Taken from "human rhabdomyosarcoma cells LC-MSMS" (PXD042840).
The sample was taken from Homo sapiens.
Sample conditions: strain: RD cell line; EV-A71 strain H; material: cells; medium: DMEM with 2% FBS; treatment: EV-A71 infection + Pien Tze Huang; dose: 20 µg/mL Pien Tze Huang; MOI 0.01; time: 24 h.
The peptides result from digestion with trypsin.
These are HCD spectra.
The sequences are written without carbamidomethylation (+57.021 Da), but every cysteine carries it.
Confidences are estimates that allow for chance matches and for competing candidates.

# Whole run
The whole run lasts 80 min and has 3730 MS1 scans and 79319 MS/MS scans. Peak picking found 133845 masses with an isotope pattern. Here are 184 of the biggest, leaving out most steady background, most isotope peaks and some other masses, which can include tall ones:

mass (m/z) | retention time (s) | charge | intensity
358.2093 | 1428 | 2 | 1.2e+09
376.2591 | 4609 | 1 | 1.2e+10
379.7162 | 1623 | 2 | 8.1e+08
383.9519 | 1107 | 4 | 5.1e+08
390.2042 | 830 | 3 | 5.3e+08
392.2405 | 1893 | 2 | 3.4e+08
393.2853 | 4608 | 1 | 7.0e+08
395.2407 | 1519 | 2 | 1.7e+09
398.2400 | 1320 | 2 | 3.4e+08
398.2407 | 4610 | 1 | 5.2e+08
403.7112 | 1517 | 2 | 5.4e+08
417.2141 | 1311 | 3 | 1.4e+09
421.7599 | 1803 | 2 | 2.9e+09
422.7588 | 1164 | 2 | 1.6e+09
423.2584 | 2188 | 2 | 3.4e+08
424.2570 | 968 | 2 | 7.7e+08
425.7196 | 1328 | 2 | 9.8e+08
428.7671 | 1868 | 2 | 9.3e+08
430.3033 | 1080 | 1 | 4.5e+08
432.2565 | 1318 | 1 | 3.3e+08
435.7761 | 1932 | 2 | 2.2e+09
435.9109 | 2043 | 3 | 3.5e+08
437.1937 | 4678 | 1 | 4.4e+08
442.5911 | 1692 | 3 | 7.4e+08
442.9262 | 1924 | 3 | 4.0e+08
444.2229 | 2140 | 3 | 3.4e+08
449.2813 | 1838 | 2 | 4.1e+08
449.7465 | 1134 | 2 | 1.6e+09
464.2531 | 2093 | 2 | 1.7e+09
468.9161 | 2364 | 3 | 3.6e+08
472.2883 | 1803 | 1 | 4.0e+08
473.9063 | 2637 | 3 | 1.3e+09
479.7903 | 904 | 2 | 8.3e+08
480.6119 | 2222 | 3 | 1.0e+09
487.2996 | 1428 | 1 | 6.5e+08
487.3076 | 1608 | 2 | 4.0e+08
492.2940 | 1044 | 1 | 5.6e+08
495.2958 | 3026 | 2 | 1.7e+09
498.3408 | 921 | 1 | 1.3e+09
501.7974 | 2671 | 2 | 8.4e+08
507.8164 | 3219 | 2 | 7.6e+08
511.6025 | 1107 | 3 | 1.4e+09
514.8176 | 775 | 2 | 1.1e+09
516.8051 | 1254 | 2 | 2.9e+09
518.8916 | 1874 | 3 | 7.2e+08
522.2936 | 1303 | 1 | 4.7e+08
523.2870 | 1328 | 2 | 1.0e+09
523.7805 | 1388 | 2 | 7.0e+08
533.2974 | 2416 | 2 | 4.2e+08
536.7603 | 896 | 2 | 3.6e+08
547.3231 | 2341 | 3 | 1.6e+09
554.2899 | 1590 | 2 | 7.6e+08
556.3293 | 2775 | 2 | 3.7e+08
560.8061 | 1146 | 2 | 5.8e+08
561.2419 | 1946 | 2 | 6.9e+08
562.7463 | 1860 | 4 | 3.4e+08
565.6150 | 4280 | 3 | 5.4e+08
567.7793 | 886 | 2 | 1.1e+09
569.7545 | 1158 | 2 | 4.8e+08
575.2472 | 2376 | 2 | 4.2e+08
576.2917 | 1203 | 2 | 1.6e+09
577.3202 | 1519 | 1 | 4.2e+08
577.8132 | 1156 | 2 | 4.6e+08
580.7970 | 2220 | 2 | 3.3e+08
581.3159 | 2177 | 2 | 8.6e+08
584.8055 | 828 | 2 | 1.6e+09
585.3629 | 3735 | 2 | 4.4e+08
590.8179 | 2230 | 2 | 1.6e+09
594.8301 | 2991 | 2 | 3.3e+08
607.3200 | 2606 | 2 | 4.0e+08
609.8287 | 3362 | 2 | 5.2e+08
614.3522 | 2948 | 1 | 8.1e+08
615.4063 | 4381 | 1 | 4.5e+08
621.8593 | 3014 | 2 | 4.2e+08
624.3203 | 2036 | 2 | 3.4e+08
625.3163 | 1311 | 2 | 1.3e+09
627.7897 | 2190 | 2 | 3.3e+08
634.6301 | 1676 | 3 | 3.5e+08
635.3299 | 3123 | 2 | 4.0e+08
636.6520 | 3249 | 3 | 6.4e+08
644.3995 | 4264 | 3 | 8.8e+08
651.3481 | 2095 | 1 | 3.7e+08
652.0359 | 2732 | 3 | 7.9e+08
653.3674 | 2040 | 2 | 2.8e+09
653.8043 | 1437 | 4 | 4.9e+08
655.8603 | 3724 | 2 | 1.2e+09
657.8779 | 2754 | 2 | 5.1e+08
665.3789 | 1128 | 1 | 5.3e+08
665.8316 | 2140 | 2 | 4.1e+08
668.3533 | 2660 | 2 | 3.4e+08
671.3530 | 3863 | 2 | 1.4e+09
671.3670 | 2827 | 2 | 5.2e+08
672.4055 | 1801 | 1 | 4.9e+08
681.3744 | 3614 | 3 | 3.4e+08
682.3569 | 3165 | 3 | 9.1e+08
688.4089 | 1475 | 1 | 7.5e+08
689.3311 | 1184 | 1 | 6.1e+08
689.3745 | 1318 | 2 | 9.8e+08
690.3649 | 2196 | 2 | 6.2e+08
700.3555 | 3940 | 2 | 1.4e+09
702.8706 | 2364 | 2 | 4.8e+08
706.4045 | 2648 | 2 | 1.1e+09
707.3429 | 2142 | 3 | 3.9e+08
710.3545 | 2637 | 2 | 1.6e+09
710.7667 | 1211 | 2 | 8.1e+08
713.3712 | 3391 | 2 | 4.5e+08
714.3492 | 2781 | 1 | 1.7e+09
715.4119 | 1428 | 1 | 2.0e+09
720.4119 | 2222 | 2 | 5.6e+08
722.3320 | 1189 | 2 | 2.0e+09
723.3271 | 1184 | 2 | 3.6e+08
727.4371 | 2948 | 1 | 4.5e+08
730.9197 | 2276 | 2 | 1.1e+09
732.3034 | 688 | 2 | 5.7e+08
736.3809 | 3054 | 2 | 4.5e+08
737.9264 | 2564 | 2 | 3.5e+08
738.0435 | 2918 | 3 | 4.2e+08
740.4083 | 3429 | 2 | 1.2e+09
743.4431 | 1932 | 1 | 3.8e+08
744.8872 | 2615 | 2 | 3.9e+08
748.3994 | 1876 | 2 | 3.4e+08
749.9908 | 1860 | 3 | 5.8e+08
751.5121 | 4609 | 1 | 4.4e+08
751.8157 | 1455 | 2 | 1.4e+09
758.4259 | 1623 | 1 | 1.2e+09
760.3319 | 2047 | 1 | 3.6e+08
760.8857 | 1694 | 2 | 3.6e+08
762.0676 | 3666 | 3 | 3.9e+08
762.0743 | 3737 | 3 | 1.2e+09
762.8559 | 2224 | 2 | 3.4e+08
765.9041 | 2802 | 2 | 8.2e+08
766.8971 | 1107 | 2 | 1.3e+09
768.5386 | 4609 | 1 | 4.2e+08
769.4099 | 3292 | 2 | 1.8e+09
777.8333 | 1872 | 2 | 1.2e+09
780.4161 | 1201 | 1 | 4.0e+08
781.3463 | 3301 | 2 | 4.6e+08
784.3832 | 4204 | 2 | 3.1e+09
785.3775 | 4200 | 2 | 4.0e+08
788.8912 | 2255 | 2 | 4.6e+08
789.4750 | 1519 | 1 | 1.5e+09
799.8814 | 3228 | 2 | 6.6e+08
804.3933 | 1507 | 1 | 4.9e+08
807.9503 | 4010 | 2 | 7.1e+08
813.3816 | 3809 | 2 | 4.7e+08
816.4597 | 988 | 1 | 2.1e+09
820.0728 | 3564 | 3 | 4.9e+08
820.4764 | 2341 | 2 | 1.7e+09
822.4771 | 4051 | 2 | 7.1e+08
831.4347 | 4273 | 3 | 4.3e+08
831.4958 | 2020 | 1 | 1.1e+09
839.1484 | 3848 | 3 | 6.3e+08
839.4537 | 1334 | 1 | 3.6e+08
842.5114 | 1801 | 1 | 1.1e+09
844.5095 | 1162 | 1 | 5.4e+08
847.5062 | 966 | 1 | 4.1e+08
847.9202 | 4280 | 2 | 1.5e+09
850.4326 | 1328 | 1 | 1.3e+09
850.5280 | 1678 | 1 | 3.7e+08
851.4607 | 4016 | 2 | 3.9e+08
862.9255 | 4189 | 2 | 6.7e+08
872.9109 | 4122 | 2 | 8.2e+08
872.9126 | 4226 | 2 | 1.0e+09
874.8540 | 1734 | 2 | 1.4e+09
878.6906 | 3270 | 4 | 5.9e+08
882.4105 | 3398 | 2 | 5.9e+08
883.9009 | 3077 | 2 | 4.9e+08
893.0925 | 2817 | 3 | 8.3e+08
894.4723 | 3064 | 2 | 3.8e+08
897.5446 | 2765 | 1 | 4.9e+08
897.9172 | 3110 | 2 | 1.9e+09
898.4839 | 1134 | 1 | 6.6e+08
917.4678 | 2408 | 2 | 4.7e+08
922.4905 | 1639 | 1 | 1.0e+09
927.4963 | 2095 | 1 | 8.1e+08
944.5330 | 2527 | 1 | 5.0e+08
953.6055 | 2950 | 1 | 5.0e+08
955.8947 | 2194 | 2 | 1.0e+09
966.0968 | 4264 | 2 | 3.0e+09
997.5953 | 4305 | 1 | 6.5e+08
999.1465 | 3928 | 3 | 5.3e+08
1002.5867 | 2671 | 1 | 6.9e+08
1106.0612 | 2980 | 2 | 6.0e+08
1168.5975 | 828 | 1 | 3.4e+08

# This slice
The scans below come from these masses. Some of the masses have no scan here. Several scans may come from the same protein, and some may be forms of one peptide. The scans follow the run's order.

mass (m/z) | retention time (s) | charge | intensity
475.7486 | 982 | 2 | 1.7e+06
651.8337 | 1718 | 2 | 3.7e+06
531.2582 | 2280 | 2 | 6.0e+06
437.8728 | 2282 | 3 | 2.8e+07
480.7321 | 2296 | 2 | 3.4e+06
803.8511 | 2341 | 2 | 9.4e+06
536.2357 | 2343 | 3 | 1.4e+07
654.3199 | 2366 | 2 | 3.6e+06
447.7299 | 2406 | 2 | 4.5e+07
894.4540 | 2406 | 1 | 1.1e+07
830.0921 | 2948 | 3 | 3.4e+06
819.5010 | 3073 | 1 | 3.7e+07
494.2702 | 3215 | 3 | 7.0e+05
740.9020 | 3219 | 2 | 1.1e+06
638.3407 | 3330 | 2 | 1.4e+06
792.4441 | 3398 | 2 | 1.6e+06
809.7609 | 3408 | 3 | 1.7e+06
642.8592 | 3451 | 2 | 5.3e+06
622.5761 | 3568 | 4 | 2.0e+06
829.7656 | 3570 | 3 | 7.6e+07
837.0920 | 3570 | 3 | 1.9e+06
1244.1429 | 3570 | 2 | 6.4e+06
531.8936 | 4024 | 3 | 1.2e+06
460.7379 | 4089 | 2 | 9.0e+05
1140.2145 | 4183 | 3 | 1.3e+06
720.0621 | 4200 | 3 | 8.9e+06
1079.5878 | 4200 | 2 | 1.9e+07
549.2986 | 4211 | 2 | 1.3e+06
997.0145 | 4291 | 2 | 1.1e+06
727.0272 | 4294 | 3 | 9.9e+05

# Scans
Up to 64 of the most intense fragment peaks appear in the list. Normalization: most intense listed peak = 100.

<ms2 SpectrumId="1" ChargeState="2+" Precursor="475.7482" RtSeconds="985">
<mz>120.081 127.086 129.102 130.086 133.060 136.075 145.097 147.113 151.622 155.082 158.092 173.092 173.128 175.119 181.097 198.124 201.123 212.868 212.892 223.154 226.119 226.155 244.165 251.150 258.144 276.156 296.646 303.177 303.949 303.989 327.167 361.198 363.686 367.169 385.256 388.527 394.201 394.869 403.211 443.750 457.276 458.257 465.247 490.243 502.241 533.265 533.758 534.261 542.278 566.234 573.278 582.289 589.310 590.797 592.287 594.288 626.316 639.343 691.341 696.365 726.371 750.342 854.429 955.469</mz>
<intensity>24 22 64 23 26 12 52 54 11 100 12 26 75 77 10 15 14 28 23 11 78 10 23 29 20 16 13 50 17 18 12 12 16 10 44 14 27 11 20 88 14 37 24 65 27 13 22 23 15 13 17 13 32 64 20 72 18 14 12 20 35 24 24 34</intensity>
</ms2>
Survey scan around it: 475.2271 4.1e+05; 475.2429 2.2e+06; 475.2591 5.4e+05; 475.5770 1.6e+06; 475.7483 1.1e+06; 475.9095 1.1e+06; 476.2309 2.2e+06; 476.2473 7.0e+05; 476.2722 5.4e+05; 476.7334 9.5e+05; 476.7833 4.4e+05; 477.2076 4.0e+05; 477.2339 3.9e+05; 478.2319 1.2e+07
Peptide call: no reliable match

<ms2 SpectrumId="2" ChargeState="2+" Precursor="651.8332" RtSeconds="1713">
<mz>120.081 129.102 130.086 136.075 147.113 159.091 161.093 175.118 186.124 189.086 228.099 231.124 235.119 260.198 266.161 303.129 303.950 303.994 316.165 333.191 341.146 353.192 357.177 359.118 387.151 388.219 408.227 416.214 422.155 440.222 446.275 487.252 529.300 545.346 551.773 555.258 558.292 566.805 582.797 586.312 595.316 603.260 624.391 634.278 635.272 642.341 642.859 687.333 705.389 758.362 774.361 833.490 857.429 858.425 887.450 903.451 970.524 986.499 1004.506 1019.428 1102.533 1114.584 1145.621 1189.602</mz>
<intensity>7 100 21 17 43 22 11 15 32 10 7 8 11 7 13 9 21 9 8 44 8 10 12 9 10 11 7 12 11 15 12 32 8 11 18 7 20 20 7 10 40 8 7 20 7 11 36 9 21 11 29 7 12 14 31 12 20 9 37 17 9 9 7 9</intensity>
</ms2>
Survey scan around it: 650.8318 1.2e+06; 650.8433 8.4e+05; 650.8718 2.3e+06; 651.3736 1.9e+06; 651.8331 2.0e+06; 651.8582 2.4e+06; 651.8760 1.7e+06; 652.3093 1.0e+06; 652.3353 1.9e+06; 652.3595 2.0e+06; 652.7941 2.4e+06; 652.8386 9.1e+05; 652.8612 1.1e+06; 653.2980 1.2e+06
Peptide call: TSGGLLSEAPNEK [almost certain, 99%]
Marked peaks: 147.113 (y1) | 487.252 (y4) | 558.292 (y5) | 687.333 (y6) | 774.361 (y7) | 887.450 (y8) | 1114.584 (y11) | 189.086 (b2) | 303.129 (b4) | 416.214 (b5) | 529.300 (b6) | 129.102 (y1-H2O) | 130.086 (y1-NH3) | 228.099 (b3-H2O) | 161.093 (a2) | 388.219 (a5) | 341.146 (internal-PNE)

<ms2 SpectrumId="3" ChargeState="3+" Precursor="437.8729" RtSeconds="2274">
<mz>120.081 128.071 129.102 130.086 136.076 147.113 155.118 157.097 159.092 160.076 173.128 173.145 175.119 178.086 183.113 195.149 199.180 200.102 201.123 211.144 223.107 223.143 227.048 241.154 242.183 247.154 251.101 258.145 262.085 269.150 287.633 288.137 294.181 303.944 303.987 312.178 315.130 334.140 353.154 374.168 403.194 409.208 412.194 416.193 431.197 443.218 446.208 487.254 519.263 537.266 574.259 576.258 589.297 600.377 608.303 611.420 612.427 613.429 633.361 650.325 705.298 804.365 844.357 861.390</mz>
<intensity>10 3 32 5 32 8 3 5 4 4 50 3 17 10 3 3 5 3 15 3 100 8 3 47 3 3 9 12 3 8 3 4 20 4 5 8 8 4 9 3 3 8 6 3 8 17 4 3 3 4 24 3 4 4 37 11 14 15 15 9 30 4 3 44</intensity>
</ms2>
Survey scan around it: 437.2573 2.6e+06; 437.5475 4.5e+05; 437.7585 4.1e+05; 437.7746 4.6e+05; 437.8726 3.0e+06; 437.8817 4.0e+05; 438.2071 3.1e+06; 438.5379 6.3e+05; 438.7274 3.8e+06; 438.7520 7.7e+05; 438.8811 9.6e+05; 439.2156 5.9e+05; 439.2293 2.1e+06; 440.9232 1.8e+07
Peptide call: SYTVGVMMMHR [almost certain, 99%]
Marked peaks: 175.119 (y1) | 312.178 (y2) | 443.218 (y3) | 574.259 (y4) | 287.633 (y4^2+) | 705.298 (y5) | 353.154 (y5^2+) | 804.365 (y6) | 861.390 (y7) | 431.197 (y7^2+) | 251.101 (b2) | 844.357 (y7-NH3) | 334.140 (b3-H2O) | 589.297 (b6-H2O) | 223.107 (a2) | 129.102 (internal-VG-CO) | 157.097 (internal-VG) | 173.128 (internal-TV-CO) | 183.113 (internal-TV-H2O) | 201.123 (internal-TV) | 258.145 (internal-TVG) | 288.137 (internal-GVM) | 136.076 (immonium Y)

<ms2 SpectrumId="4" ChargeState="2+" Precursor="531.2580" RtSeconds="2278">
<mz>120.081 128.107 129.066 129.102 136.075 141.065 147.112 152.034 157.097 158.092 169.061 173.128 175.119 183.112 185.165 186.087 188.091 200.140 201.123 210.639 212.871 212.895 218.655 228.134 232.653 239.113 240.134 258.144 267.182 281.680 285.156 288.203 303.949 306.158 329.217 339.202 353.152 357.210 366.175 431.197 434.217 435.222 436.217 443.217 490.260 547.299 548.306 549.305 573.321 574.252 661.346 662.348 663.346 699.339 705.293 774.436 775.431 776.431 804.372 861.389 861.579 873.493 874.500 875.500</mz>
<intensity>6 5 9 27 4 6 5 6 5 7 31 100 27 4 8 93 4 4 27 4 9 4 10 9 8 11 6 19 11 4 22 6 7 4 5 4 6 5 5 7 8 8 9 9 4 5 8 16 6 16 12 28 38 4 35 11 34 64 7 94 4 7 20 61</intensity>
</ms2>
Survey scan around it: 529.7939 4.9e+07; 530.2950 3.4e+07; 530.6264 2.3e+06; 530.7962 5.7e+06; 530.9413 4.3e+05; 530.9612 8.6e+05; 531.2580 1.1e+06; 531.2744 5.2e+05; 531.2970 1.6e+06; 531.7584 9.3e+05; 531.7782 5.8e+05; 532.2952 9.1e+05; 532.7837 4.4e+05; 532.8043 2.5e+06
Against scan 3, the neutral mass is about 250.10 Da lighter. Shared peaks include that scan's y1, y3, y4, y5, y5^2+, y6, y7 and y7^2+.
Peptide call: TVGVMMMHR [almost certain, 99%]
Marked peaks: 175.119 (y1) | 443.217 (y3) | 574.252 (y4) | 705.293 (y5) | 353.152 (y5^2+) | 804.372 (y6) | 861.389 (y7) | 431.197 (y7^2+) | 201.123 (b2) | 258.144 (b3) | 357.210 (b4) | 158.092 (y1-NH3) | 183.112 (b2-H2O) | 240.134 (b3-H2O) | 339.202 (b4-H2O) | 173.128 (a2) | 329.217 (a4)

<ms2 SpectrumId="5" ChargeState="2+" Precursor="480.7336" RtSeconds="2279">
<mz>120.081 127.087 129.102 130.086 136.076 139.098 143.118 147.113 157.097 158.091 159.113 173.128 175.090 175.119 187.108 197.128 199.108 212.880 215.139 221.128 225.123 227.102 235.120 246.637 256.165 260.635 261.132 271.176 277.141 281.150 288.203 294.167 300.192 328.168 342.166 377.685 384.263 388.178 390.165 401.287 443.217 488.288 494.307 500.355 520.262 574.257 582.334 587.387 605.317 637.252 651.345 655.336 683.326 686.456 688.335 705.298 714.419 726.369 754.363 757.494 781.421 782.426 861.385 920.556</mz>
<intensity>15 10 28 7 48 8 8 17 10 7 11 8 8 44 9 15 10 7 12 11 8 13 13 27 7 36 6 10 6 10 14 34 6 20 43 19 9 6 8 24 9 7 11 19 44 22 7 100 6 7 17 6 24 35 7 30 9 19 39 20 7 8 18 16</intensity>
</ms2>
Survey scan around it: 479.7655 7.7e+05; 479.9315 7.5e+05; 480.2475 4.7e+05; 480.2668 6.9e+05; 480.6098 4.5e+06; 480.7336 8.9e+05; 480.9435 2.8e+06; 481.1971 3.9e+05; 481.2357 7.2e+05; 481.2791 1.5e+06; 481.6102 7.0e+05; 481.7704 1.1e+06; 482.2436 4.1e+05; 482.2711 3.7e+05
Relative to scan 4, this peptide measures about 101.05 Da lighter. Shared peaks include scan 4's y1, y3, y4, y5 and y7. Shifted by that mass: that scan's b3 to 157.097 (b2 here), b4 to 256.165 (b3 here).
Peptide call: VGVMMMHR [almost certain, 99%]
Marked peaks: 175.119 (y1) | 443.217 (y3) | 574.257 (y4) | 705.298 (y5) | 861.385 (y7) | 157.097 (b2) | 256.165 (b3) | 158.091 (y1-NH3) | 294.167 (y2-H2O) | 129.102 (a2)

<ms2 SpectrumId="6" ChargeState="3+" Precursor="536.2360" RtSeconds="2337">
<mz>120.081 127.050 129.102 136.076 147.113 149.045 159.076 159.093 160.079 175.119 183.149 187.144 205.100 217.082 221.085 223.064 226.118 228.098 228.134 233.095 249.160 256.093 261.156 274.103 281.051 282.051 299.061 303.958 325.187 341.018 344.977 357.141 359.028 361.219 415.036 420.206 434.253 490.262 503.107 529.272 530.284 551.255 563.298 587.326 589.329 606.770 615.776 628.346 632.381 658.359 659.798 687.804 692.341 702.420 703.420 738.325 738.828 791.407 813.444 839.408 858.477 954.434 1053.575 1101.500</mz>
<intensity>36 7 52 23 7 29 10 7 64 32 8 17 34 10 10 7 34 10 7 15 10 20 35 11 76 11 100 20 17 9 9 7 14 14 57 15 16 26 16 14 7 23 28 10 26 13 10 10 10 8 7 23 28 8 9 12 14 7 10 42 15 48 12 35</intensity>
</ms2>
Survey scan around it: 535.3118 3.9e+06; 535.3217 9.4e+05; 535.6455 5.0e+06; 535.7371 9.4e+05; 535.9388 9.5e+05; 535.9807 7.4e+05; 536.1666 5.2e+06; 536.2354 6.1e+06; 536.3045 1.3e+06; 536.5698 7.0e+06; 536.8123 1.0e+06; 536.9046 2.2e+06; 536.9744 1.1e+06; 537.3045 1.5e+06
Peptide call: MTGSEFDFEEMKR [almost certain, 99%]
Marked peaks: 175.119 (y1) | 434.253 (y3) | 563.298 (y4) | 692.341 (y5) | 839.408 (y6) | 420.206 (y6^2+) | 954.434 (y7) | 1101.500 (y8) | 551.255 (y8^2+) | 615.776 (y9^2+) | 687.804 (y11^2+) | 738.325 (y12^2+) | 233.095 (b2) | 606.770 (y9-H2O^2+) | 205.100 (a2) | 256.093 (internal-GSE-H2O) | 274.103 (internal-GSE) | 120.081 (immonium F) | 738.828 (y12^2+ 13C)

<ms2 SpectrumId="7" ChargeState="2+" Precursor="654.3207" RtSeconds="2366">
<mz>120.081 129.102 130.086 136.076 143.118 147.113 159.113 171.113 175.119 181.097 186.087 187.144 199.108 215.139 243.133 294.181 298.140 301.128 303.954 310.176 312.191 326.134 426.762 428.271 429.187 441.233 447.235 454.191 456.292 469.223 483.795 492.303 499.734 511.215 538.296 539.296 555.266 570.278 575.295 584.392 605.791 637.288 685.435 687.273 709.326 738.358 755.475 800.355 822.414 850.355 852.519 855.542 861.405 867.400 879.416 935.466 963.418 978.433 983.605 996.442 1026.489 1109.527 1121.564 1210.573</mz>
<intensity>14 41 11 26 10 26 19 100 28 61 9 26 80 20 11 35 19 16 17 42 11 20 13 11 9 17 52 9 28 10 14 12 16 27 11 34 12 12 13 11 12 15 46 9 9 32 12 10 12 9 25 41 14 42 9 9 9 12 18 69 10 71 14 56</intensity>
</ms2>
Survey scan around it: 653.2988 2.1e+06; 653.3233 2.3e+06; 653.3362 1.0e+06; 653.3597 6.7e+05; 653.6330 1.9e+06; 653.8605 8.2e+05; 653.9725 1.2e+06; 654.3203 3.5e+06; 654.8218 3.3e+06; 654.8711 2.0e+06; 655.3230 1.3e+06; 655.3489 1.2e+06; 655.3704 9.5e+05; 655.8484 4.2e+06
Peptide call: PTLEEYQHYK [almost certain, 99%]
Marked peaks: 147.113 (y1) | 310.176 (y2) | 447.235 (y3) | 575.295 (y4) | 738.358 (y5) | 867.400 (y6) | 996.442 (y7) | 1109.527 (y8) | 555.266 (y8^2+) | 1210.573 (y9) | 605.791 (y9^2+) | 199.108 (b2) | 312.191 (b3) | 441.233 (b4) | 570.278 (b5) | 861.405 (b7) | 499.734 (b8^2+) | 129.102 (y1-H2O) | 130.086 (y1-NH3) | 978.433 (y7-H2O) | 181.097 (b2-H2O) | 294.181 (b3-H2O) | 171.113 (a2) | 187.144 (internal-TL-CO) | 215.139 (internal-TL) | 243.133 (internal-LE) | 301.128 (internal-HY) | 429.187 (internal-YQH) | 136.076 (immonium Y)

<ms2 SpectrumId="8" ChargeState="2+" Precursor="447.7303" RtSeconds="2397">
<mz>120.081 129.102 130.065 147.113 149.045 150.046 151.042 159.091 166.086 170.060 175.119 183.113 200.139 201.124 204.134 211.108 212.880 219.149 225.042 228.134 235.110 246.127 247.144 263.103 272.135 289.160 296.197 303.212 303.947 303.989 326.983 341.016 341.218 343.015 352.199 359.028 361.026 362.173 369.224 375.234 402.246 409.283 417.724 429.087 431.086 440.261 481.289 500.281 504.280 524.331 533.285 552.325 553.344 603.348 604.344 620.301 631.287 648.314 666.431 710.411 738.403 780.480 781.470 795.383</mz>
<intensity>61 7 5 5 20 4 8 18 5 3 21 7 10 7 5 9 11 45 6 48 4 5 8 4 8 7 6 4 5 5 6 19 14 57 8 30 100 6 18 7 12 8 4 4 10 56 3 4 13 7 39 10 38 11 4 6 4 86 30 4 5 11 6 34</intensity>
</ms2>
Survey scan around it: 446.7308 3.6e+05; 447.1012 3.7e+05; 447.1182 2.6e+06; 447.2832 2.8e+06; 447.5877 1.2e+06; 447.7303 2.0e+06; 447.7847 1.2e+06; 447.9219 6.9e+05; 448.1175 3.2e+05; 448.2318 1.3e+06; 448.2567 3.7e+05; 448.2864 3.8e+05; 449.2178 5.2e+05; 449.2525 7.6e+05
Peptide call: VFDMLNR [almost certain, 99%]
Marked peaks: 175.119 (y1) | 289.160 (y2) | 402.246 (y3) | 533.285 (y4) | 648.314 (y5) | 795.383 (y6) | 247.144 (b2) | 362.173 (b3) | 272.135 (y2-NH3) | 631.287 (y5-NH3) | 219.149 (a2) | 120.081 (immonium F)
Apparently also in the isolation window: INLIAPPR [z=2] - 228.134 (b2) | 341.218 (b3) | 369.224 (y3) | 440.261 (y4) | 553.344 (y5) | 666.431 (y6)

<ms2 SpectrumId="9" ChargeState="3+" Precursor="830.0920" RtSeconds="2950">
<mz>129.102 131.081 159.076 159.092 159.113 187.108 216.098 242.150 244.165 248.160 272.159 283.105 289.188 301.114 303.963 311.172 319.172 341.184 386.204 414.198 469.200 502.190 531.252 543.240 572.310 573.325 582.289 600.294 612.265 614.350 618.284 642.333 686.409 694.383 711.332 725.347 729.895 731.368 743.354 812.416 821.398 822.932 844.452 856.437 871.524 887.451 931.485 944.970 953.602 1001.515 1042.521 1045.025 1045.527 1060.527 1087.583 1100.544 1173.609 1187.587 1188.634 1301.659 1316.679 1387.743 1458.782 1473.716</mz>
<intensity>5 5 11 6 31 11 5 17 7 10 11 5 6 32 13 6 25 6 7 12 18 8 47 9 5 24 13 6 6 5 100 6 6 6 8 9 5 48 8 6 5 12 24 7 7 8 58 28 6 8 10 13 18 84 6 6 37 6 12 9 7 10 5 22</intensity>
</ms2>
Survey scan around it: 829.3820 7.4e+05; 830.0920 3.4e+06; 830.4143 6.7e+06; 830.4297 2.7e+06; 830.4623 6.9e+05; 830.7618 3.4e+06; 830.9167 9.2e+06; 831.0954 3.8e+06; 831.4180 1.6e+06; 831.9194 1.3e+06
Peptide call: SALQSIN(deam)EWAAQTTDGKLPEVTK [almost certain, 99%]
Marked peaks: 248.160 (y2) | 573.325 (y5) | 686.409 (y6) | 871.524 (y8) | 1087.583 (y10) | 1188.634 (y11) | 1387.743 (y13) | 694.383 (y13^2+) | 1458.782 (y14) | 729.895 (y14^2+) | 822.932 (y15^2+) | 887.451 (y16^2+) | 944.970 (y17^2+) | 1001.515 (y18^2+) | 1045.025 (y19^2+) | 159.076 (b2) | 272.159 (b3) | 129.102 (y1-H2O) | 1100.544 (y20-NH3^2+) | 131.081 (a2) | 244.165 (a3) | 502.190 (internal-N(deam)EWA) | 159.092 (immonium W) | 1045.527 (y19^2+ 13C)

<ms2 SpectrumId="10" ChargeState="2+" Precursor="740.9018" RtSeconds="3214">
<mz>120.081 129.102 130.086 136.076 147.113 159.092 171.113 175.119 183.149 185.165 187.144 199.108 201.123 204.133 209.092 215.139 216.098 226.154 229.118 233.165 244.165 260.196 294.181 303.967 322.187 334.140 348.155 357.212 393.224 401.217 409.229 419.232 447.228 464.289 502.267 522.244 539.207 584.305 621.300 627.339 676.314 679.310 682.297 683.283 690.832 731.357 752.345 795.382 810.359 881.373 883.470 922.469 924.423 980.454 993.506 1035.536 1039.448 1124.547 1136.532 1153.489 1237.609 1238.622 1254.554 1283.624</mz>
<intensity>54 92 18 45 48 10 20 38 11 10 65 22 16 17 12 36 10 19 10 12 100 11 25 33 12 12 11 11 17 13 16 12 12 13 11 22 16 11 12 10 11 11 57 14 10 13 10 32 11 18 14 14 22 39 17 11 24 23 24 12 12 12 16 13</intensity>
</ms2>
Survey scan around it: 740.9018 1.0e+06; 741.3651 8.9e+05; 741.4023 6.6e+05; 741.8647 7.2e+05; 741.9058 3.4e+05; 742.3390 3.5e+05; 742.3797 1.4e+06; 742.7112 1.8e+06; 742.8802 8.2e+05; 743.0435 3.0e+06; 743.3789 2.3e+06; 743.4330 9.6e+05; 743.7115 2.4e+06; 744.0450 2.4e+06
Peptide call: KSVMLYAAEMIPK [almost certain, 99%]
Marked peaks: 147.113 (y1) | 244.165 (y2) | 922.469 (y8) | 993.506 (b9) | 1124.547 (b10) | 129.102 (y1-H2O) | 130.086 (y1-NH3) | 226.154 (y2-H2O) | 199.108 (b2-NH3) | 419.232 (internal-LYAA) | 136.076 (immonium Y)

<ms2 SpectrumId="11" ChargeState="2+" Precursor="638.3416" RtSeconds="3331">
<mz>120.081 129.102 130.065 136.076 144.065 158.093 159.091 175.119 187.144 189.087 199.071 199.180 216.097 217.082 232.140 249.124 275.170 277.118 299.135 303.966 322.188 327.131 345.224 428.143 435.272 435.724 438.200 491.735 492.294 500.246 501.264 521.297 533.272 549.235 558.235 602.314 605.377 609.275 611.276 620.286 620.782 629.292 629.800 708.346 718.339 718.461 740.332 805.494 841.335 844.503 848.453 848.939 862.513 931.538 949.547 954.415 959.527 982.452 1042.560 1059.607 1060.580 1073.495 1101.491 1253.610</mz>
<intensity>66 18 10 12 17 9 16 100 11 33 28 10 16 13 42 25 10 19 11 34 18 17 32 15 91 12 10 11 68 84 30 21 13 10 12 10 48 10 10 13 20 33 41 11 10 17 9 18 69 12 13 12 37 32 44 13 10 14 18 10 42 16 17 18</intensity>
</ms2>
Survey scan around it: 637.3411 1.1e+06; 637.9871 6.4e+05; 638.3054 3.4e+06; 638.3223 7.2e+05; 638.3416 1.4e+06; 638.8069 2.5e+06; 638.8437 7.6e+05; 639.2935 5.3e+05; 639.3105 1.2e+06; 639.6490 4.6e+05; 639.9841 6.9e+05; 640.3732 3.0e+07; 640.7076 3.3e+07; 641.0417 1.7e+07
Peptide call: DTQS(-h2o)GSLLFIGR [less likely, 35%] or DT(-h2o)QSGSLLFIGR [less likely, 30%] or D(-h2o)TQSGSLLFIGR [less likely, 15%]
These differ only in where the modification sits.
Marked peaks under the best match: 175.119 (y1) | 232.140 (y2) | 345.224 (y3) | 492.294 (y4) | 605.377 (y5) | 718.461 (y6) | 805.494 (y7) | 862.513 (y8) | 931.538 (y9) | 217.082 (b2) | 158.093 (y1-NH3) | 844.503 (y8-H2O) | 1042.560 (y10-NH3) | 521.297 (y10-H2O^2+) | 199.071 (b2-H2O) | 327.131 (b3-H2O) | 189.087 (a2) | 299.135 (internal-TQS(-h2o)) | 120.081 (immonium F)

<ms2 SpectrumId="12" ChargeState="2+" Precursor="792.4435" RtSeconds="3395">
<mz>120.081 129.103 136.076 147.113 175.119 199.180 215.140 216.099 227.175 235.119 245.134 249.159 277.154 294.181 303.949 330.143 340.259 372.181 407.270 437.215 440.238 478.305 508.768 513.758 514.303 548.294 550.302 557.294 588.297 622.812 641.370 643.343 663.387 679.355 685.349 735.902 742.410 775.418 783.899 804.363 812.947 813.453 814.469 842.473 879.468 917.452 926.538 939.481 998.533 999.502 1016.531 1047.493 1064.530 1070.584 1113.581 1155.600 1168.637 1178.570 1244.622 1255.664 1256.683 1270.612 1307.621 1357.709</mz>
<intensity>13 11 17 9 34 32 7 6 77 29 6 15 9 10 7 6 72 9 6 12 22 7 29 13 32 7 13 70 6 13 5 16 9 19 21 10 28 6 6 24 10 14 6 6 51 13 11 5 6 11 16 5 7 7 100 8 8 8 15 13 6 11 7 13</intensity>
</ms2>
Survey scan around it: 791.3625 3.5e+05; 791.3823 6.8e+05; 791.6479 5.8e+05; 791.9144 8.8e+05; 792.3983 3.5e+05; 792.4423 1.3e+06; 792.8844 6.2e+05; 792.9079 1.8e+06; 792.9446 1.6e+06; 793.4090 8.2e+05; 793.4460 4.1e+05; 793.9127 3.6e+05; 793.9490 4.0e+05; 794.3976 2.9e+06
Peptide call: IILMPHHVEPLER [almost certain, 99%]
Marked peaks: 175.119 (y1) | 514.303 (y4) | 643.343 (y5) | 742.410 (y6) | 879.468 (y7) | 440.238 (y7^2+) | 1016.531 (y8) | 508.768 (y8^2+) | 1113.581 (y9) | 557.294 (y9^2+) | 1244.622 (y10) | 622.812 (y10^2+) | 1357.709 (y11) | 679.355 (y11^2+) | 735.902 (y12^2+) | 227.175 (b2) | 340.259 (b3) | 842.473 (b7) | 1070.584 (b9) | 999.502 (y8-NH3) | 548.294 (y9-H2O^2+) | 199.180 (a2) | 235.119 (internal-PH) | 245.134 (internal-LM) | 372.181 (internal-PHH)

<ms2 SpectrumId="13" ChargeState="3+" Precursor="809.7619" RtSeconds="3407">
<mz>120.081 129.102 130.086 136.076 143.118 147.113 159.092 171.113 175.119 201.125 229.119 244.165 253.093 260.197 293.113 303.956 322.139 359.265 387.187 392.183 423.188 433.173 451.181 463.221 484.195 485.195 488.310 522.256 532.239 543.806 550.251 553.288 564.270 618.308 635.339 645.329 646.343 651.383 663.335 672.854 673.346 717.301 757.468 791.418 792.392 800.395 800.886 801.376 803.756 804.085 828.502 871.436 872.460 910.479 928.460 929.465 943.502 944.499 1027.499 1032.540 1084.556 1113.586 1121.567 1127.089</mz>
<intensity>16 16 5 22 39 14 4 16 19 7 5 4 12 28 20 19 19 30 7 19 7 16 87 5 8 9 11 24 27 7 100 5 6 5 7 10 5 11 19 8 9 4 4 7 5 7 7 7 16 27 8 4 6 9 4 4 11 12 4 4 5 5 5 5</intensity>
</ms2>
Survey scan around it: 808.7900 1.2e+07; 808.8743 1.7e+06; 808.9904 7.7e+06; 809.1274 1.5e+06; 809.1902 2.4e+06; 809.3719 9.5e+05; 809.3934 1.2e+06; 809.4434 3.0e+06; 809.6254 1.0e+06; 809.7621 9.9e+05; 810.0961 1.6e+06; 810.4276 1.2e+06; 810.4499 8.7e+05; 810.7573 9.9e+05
Peptide call: AVLSAEQLRDEEVHAGLGELLR, carrying a sodium ion in place of a proton (+21.982 Da) at an undetermined site [about even, 40%]
Marked peaks: 175.119 (y1) | 757.468 (y7) | 828.502 (y8) | 672.854 (y12^2+) | 171.113 (b2) | 800.395 (b14^2+) | 1127.089 (b21^2+) | 553.288 (b6-H2O) | 143.118 (a2) | 803.756 (prec-H2O^3+) | 804.085 (prec-NH3^3+)

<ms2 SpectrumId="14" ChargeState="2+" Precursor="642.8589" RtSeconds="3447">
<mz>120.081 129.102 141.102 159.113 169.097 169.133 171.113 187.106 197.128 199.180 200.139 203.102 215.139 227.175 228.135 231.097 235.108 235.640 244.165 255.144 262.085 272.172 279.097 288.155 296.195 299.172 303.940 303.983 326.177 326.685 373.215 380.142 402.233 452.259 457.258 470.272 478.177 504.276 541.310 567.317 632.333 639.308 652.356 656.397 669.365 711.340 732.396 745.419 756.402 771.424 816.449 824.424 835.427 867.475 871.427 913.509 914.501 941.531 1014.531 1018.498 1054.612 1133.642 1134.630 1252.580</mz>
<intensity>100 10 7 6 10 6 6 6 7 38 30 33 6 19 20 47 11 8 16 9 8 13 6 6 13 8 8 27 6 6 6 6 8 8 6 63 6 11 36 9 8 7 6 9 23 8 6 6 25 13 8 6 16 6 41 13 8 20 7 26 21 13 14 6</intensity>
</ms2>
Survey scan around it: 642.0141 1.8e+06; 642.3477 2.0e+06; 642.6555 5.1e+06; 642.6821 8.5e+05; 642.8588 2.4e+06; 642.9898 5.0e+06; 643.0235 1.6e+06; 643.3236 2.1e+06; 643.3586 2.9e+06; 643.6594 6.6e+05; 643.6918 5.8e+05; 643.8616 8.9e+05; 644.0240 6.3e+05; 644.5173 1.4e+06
Peptide call: TELGLDLGLEPK [almost certain, 99%]
Marked peaks: 244.165 (y2) | 656.397 (y6) | 771.424 (y7) | 941.531 (y9) | 1054.612 (y10) | 231.097 (b2) | 129.102 (y1-H2O) | 867.475 (y8-NH3) | 203.102 (a2)

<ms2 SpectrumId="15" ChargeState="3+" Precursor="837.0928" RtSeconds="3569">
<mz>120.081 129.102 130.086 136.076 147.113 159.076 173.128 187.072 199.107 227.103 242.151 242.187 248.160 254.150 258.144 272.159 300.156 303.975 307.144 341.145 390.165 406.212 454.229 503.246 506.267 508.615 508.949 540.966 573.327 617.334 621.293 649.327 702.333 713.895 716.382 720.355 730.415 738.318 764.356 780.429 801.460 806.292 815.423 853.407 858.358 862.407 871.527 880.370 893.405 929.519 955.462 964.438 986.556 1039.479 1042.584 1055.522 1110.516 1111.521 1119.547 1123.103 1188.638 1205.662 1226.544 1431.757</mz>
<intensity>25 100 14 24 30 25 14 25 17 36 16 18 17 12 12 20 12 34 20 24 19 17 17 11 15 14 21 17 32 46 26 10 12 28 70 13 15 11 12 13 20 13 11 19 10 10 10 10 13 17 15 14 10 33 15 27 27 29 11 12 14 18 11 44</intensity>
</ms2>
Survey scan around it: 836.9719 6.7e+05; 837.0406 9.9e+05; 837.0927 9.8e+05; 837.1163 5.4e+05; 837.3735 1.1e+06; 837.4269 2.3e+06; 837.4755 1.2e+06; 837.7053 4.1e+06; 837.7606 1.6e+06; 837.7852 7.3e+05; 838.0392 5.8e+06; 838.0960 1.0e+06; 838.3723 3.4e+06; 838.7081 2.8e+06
Peptide call: SALQSINEWAAQTTDGKLPEVTK, carrying a sodium ion in place of a proton (+21.982 Da) at an undetermined site [about even, 40%]
Marked peaks: 147.113 (y1) | 248.160 (y2) | 573.327 (y5) | 871.527 (y8) | 986.556 (y9) | 1188.638 (y11) | 955.462 (y17^2+) | 1055.522 (y19^2+) | 1119.547 (y20^2+) | 159.076 (b2) | 272.159 (b3) | 129.102 (y1-H2O) | 130.086 (y1-NH3) | 254.150 (b3-H2O)

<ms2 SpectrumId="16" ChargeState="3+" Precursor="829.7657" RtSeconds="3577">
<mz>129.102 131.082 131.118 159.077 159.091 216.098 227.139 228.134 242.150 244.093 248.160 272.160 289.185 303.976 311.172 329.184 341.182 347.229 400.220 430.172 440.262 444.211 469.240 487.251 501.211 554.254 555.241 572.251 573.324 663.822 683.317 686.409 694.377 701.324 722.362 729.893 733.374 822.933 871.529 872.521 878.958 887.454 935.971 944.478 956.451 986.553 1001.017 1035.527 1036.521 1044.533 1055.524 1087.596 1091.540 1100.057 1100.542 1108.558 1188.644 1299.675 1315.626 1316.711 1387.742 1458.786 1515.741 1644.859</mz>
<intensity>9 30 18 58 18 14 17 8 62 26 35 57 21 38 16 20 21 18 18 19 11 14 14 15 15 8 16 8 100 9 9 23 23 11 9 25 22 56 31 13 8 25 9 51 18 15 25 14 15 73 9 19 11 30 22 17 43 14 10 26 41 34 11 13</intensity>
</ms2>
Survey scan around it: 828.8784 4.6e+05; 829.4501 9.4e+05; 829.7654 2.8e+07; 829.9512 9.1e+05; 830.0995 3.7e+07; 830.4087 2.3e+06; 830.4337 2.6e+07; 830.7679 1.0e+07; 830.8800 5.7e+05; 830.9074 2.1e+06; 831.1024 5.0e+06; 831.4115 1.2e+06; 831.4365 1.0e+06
Compared with scan 9, the neutral mass is about 0.98 Da lighter. Shared peaks include scan 9's y10, y11, y13, y13^2+, y14, y14^2+, y15^2+ and y16^2+. Shifted by that mass, divided by the ion's charge: scan 9's y17^2+ to 944.478, y18^2+ to 1001.017, y19^2+ to 1044.533.
Peptide call: SALQSINEWAAQTTDGKLPEVTK [almost certain, 99%]
Marked peaks: 248.160 (y2) | 347.229 (y3) | 573.324 (y5) | 686.409 (y6) | 871.529 (y8) | 986.553 (y9) | 1087.596 (y10) | 1188.644 (y11) | 1316.711 (y12) | 1387.742 (y13) | 694.377 (y13^2+) | 1458.786 (y14) | 729.893 (y14^2+) | 1644.859 (y15) | 822.933 (y15^2+) | 887.454 (y16^2+) | 944.478 (y17^2+) | 1001.017 (y18^2+) | 1044.533 (y19^2+) | 1108.558 (y20^2+) | 159.077 (b2) | 272.160 (b3) | 400.220 (b4) | 487.251 (b5) | 1100.542 (b10) | 129.102 (y1-H2O) | 1299.675 (y12-NH3) | 935.971 (y17-NH3^2+) | 1035.527 (y19-H2O^2+) | 1100.057 (y20-NH3^2+) | 469.240 (b5-H2O) | 131.082 (a2) | 216.098 (internal-QS) | 228.134 (internal-IN) | 242.150 (internal-LQ) | 244.093 (internal-NE) | 311.172 (internal-LQS-H2O) | 329.184 (internal-LQS) | 430.172 (internal-NEW) | 444.211 (internal-SINE) | 501.211 (internal-NEWA) | 159.091 (immonium W)

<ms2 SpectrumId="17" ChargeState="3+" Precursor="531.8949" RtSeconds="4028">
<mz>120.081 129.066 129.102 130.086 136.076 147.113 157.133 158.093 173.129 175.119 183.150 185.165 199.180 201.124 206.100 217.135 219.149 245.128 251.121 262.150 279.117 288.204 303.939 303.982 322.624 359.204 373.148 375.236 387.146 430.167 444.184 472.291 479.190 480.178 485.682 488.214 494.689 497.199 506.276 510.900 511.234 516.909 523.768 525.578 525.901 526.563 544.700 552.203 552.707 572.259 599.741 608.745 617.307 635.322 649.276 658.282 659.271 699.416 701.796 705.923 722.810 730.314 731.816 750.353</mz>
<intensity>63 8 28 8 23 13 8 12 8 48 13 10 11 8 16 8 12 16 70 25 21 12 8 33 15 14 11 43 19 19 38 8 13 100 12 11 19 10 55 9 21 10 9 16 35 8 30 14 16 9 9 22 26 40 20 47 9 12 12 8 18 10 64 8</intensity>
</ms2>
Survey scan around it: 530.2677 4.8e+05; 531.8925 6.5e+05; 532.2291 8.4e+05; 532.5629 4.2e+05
Peptide call: no reliable match

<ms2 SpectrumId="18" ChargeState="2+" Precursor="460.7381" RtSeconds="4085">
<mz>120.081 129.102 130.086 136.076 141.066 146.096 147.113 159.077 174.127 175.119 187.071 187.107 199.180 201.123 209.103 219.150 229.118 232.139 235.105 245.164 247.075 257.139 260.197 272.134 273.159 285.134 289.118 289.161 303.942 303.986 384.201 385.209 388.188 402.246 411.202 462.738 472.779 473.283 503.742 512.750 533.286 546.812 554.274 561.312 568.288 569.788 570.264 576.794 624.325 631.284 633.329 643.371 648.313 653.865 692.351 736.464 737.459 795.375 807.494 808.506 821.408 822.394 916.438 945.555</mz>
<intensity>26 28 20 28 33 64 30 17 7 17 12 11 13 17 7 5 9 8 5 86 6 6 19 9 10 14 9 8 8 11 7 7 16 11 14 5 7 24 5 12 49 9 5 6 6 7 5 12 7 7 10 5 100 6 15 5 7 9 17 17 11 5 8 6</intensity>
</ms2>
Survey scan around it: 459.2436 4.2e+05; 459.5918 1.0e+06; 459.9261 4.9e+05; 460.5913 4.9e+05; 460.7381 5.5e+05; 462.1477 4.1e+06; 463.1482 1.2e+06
Compared with scan 8, the neutral mass is about 26.02 Da heavier. The peaks in common include that scan's y1, y2, y3, y4, y5 and y6. Shifted by that mass: that scan's b2 to 273.159, b3 to 388.188.
Peptide call: (+26)-VFDMLNR [highly likely, 85%]
Marked peaks: 175.119 (y1) | 289.161 (y2) | 402.246 (y3) | 533.286 (y4) | 648.313 (y5) | 795.375 (y6) | 273.159 (b2) | 388.188 (b3) | 272.134 (y2-NH3) | 631.284 (y5-NH3) | 245.164 (a2) | 120.081 (immonium F)

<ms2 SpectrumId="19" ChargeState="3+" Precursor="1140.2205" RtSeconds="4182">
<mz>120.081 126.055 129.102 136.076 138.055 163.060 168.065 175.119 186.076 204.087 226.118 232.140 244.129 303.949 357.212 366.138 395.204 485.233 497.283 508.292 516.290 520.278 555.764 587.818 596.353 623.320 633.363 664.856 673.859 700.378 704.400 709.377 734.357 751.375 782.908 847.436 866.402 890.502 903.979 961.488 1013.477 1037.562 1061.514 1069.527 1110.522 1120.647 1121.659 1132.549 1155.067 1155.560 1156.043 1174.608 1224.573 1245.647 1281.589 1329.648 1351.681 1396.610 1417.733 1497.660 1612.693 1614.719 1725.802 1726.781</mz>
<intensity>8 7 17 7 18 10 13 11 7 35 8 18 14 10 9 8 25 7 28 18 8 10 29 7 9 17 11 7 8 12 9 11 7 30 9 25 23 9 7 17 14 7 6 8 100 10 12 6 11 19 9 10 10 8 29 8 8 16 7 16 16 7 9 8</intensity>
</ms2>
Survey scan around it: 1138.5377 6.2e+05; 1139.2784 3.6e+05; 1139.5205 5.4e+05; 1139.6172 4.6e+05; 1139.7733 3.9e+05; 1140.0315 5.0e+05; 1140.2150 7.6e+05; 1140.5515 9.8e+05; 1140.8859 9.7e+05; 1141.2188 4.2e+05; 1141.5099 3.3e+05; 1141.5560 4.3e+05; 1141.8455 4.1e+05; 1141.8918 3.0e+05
Peptide call: KDLYLASVFHATAFELDTDGNPFDQDIYGR [almost certain, 99%]
Marked peaks: 175.119 (y1) | 232.140 (y2) | 395.204 (y3) | 508.292 (y4) | 623.320 (y5) | 751.375 (y6) | 866.402 (y7) | 1013.477 (y8) | 1110.522 (y9) | 555.764 (y9^2+) | 1224.573 (y10) | 1281.589 (y11) | 1396.610 (y12) | 1497.660 (y13) | 1612.693 (y14) | 244.129 (b2) | 357.212 (b3) | 520.278 (b4) | 633.363 (b5) | 704.400 (b6) | 890.502 (b8) | 1037.562 (b9) | 587.818 (b10^2+) | 1245.647 (b11) | 673.859 (b12^2+) | 1417.733 (b13) | 709.377 (b13^2+) | 782.908 (b14^2+) | 847.436 (b15^2+) | 903.979 (b16^2+) | 961.488 (b17^2+) | 1069.527 (b19^2+) | 1155.067 (b21^2+) | 734.357 (y6-NH3) | 226.118 (b2-H2O) | 664.856 (b12-H2O^2+) | 700.378 (b13-H2O^2+) | 120.081 (immonium F) | 136.076 (immonium Y) | 1155.560 (b21^2+ 13C)

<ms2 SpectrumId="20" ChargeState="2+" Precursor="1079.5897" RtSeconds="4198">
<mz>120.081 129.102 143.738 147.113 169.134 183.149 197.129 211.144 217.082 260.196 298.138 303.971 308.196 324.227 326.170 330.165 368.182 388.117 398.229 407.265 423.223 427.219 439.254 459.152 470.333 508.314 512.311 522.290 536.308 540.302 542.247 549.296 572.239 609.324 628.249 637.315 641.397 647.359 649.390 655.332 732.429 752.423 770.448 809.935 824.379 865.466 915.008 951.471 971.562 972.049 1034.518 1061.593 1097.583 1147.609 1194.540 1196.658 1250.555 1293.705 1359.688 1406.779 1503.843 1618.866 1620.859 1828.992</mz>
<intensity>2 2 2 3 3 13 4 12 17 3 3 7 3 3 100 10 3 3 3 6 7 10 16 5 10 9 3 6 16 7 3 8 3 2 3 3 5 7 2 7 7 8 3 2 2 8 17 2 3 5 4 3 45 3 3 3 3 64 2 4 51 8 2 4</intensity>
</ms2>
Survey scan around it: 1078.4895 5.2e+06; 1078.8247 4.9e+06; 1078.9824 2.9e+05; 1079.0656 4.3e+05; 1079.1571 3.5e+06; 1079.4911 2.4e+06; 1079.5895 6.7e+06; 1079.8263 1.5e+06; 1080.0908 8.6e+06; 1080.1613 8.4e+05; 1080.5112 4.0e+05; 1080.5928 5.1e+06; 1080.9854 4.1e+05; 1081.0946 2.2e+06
Peptide call: SELPLDPLPVPTEEGNPLLK [almost certain, 99%]
Marked peaks: 147.113 (y1) | 260.196 (y2) | 470.333 (y4) | 641.397 (y6) | 770.448 (y7) | 1097.583 (y10) | 549.296 (y10^2+) | 1196.658 (y11) | 1293.705 (y12) | 647.359 (y12^2+) | 1406.779 (y13) | 1503.843 (y14) | 752.423 (y14^2+) | 1618.866 (y15) | 809.935 (y15^2+) | 1828.992 (y17) | 915.008 (y17^2+) | 217.082 (b2) | 330.165 (b3) | 427.219 (b4) | 540.302 (b5) | 655.332 (b6) | 865.466 (b8) | 1061.593 (b10) | 129.102 (y1-H2O) | 522.290 (b5-H2O) | 637.315 (b6-H2O) | 512.311 (a5) | 169.134 (internal-PV-CO) | 183.149 (internal-LP-CO) | 197.129 (internal-PV) | 211.144 (internal-LP) | 308.196 (internal-PLP) | 324.227 (internal-LPL) | 326.170 (internal-PLD) | 407.265 (internal-PLPV) | 423.223 (internal-PLDP) | 439.254 (internal-LPLD) | 536.308 (internal-PLDPL)

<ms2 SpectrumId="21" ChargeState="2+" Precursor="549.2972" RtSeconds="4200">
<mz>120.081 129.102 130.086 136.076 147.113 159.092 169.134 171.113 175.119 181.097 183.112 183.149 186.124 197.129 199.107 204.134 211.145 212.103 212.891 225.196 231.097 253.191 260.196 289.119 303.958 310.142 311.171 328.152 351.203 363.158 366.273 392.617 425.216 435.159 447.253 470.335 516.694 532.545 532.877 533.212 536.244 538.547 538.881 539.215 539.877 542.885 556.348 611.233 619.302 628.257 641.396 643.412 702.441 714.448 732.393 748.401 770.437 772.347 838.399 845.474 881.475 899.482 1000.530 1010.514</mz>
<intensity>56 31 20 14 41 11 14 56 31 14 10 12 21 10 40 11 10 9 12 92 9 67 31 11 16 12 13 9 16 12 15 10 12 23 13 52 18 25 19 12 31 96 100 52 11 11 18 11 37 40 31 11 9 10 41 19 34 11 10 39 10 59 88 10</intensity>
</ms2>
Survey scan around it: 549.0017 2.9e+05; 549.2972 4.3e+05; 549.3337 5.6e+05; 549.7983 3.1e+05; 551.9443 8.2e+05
Against scan 20, the neutral mass is about 1060.58 Da lighter. The peaks in common include scan 20's y1, y2, y4, y6 and y7.
Peptide call: PTEEGNPLLK [almost certain, 99%]
Marked peaks: 147.113 (y1) | 260.196 (y2) | 470.335 (y4) | 641.396 (y6) | 770.437 (y7) | 899.482 (y8) | 1000.530 (y9) | 199.107 (b2) | 328.152 (b3) | 628.257 (b6) | 838.399 (b8) | 129.102 (y1-H2O) | 130.086 (y1-NH3) | 881.475 (y8-H2O) | 181.097 (b2-H2O) | 310.142 (b3-H2O) | 611.233 (b6-NH3) | 171.113 (a2)

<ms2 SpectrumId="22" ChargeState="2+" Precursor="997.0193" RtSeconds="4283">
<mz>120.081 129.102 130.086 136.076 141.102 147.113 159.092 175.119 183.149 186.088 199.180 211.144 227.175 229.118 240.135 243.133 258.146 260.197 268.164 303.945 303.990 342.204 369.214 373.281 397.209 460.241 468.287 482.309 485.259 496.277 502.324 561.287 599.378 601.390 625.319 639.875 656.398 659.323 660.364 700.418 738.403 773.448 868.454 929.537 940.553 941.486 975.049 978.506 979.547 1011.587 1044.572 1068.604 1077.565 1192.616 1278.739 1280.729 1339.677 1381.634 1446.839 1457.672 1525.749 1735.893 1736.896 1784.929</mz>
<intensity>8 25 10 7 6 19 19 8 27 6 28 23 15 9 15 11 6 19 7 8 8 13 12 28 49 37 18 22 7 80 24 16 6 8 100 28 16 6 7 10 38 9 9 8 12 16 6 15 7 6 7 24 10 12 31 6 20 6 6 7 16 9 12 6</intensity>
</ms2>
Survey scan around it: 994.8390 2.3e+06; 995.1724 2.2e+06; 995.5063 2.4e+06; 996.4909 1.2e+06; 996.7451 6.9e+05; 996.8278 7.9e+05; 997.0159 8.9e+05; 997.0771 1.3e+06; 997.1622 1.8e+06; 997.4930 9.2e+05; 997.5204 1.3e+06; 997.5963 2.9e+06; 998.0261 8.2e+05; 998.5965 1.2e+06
Peptide call: EKPLWFDVYDAFPPLR [almost certain, 99%]
Marked peaks: 175.119 (y1) | 482.309 (y4) | 700.418 (y6) | 978.506 (y8) | 1077.565 (y9) | 1192.616 (y10) | 1339.677 (y11) | 1525.749 (y12) | 1735.893 (y14) | 868.454 (y14^2+) | 258.146 (b2) | 468.287 (b4) | 240.135 (b2-H2O) | 120.081 (immonium F) | 136.076 (immonium Y) | 159.092 (immonium W) | 1736.896 (y14 13C)

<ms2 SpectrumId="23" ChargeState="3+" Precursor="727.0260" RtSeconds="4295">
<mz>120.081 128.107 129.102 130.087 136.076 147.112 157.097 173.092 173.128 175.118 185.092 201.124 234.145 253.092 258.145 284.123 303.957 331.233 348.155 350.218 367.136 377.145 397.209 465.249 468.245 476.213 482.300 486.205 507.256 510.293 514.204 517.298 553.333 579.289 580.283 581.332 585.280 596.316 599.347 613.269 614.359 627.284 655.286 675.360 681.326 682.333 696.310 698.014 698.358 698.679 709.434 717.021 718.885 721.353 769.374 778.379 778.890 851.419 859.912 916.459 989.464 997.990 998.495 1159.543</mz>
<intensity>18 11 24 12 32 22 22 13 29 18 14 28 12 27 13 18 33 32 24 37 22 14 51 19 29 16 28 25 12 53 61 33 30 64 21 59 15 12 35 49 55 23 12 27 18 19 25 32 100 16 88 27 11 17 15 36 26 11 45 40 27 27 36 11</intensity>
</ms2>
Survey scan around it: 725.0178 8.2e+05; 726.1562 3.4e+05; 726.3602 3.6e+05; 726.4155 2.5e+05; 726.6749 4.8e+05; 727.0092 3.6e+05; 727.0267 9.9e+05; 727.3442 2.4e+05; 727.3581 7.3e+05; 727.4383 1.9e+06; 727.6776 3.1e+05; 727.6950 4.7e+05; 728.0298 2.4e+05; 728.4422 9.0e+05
Peptide call: SPYLYPLYGLGELPQGFAR plus a calcium ion in place of two protons (+37.947 Da), site not determined [about even, 40%]
Marked peaks: 175.118 (y1) | 675.360 (y6) | 778.379 (y14^2+) | 859.912 (y15^2+) | 916.459 (y16^2+) | 997.990 (y17^2+) | 698.014 (y18^3+) | 185.092 (b2) | 348.155 (b3) | 721.353 (b6) | 769.374 (y14-H2O^2+) | 989.464 (y17-NH3^2+) | 157.097 (a2) | 120.081 (immonium F) | 136.076 (immonium Y) | 998.495 (y17^2+ 13C)

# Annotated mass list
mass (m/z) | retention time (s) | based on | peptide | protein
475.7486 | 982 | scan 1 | no label | -
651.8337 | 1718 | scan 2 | TSGGLLSEAPNEK | NOP53
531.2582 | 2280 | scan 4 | TVGVMMMHR | SERPINH1
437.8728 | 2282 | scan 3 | SYTVGVMMMHR | SERPINH1
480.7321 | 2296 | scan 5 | VGVMMMHR | SERPINH1
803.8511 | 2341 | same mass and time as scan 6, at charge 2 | MTGSEFDFEEMKR | GDI2
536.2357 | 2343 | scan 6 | MTGSEFDFEEMKR | GDI2
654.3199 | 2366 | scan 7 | PTLEEYQHYK | HNRNPK
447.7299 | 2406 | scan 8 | VFDMLNR | EIF4A1 (or a close relative)
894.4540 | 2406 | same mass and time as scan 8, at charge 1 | VFDMLNR | EIF4A1 (or a close relative)
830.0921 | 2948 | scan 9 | SALQSIN(deam)EWAAQTTDGKLPEVTK | SERPINH1
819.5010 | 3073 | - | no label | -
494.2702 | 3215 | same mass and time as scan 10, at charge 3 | KSVMLYAAEMIPK | SRP19
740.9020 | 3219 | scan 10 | KSVMLYAAEMIPK | SRP19
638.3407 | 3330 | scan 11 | DTQS(-h2o)GSLLFIGR (only a guess) | SERPINH1, if the peptide is right
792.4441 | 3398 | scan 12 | IILMPHHVEPLER | SERPINH1
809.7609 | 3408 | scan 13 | AVLSAEQLRDEEVHAGLGELLR, carrying a sodium ion in place of a proton (+21.982 Da) at an undetermined site (only a guess) | SERPINH1, if the peptide is right
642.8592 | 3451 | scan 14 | TELGLDLGLEPK | MTDH
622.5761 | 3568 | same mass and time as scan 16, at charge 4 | SALQSINEWAAQTTDGKLPEVTK | SERPINH1
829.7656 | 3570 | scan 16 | SALQSINEWAAQTTDGKLPEVTK | SERPINH1
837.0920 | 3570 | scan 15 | SALQSINEWAAQTTDGKLPEVTK and a sodium ion in place of a proton (+21.982 Da), position not fixed by the fragments (only a guess) | SERPINH1, if the peptide is right
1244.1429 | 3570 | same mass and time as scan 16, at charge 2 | SALQSINEWAAQTTDGKLPEVTK | SERPINH1
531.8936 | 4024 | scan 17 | no label | -
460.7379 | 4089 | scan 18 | (+26)-VFDMLNR | EIF4A1 (or a close relative)
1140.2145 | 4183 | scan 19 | KDLYLASVFHATAFELDTDGNPFDQDIYGR | SERPINH1
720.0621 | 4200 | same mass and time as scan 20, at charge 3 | SELPLDPLPVPTEEGNPLLK | SLC1A5
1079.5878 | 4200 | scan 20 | SELPLDPLPVPTEEGNPLLK | SLC1A5
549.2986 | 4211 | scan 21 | PTEEGNPLLK | SLC1A5
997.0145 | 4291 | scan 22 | EKPLWFDVYDAFPPLR | MRPS23
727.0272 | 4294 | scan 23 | SPYLYPLYGLGELPQGFAR plus a calcium ion in place of two protons (+37.947 Da), site not determined (only a guess) | GDI2 (or a close relative), if the peptide is right

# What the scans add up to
- Scans 3, 4, 5, 9, 12, 16 and 19: 6 peptides of Serpin H1 (SERPINH1, P50454). These scans cover residues 168-190, 229-239, 268-280 and 344-373 of its 418 residues. Scans 11, 13 and 15 may belong here too.
- Scans 20 and 21: 2 peptides of Neutral amino acid transporter B(0) (SLC1A5, Q15758). These scans cover residues 503-522 of its 541 residues.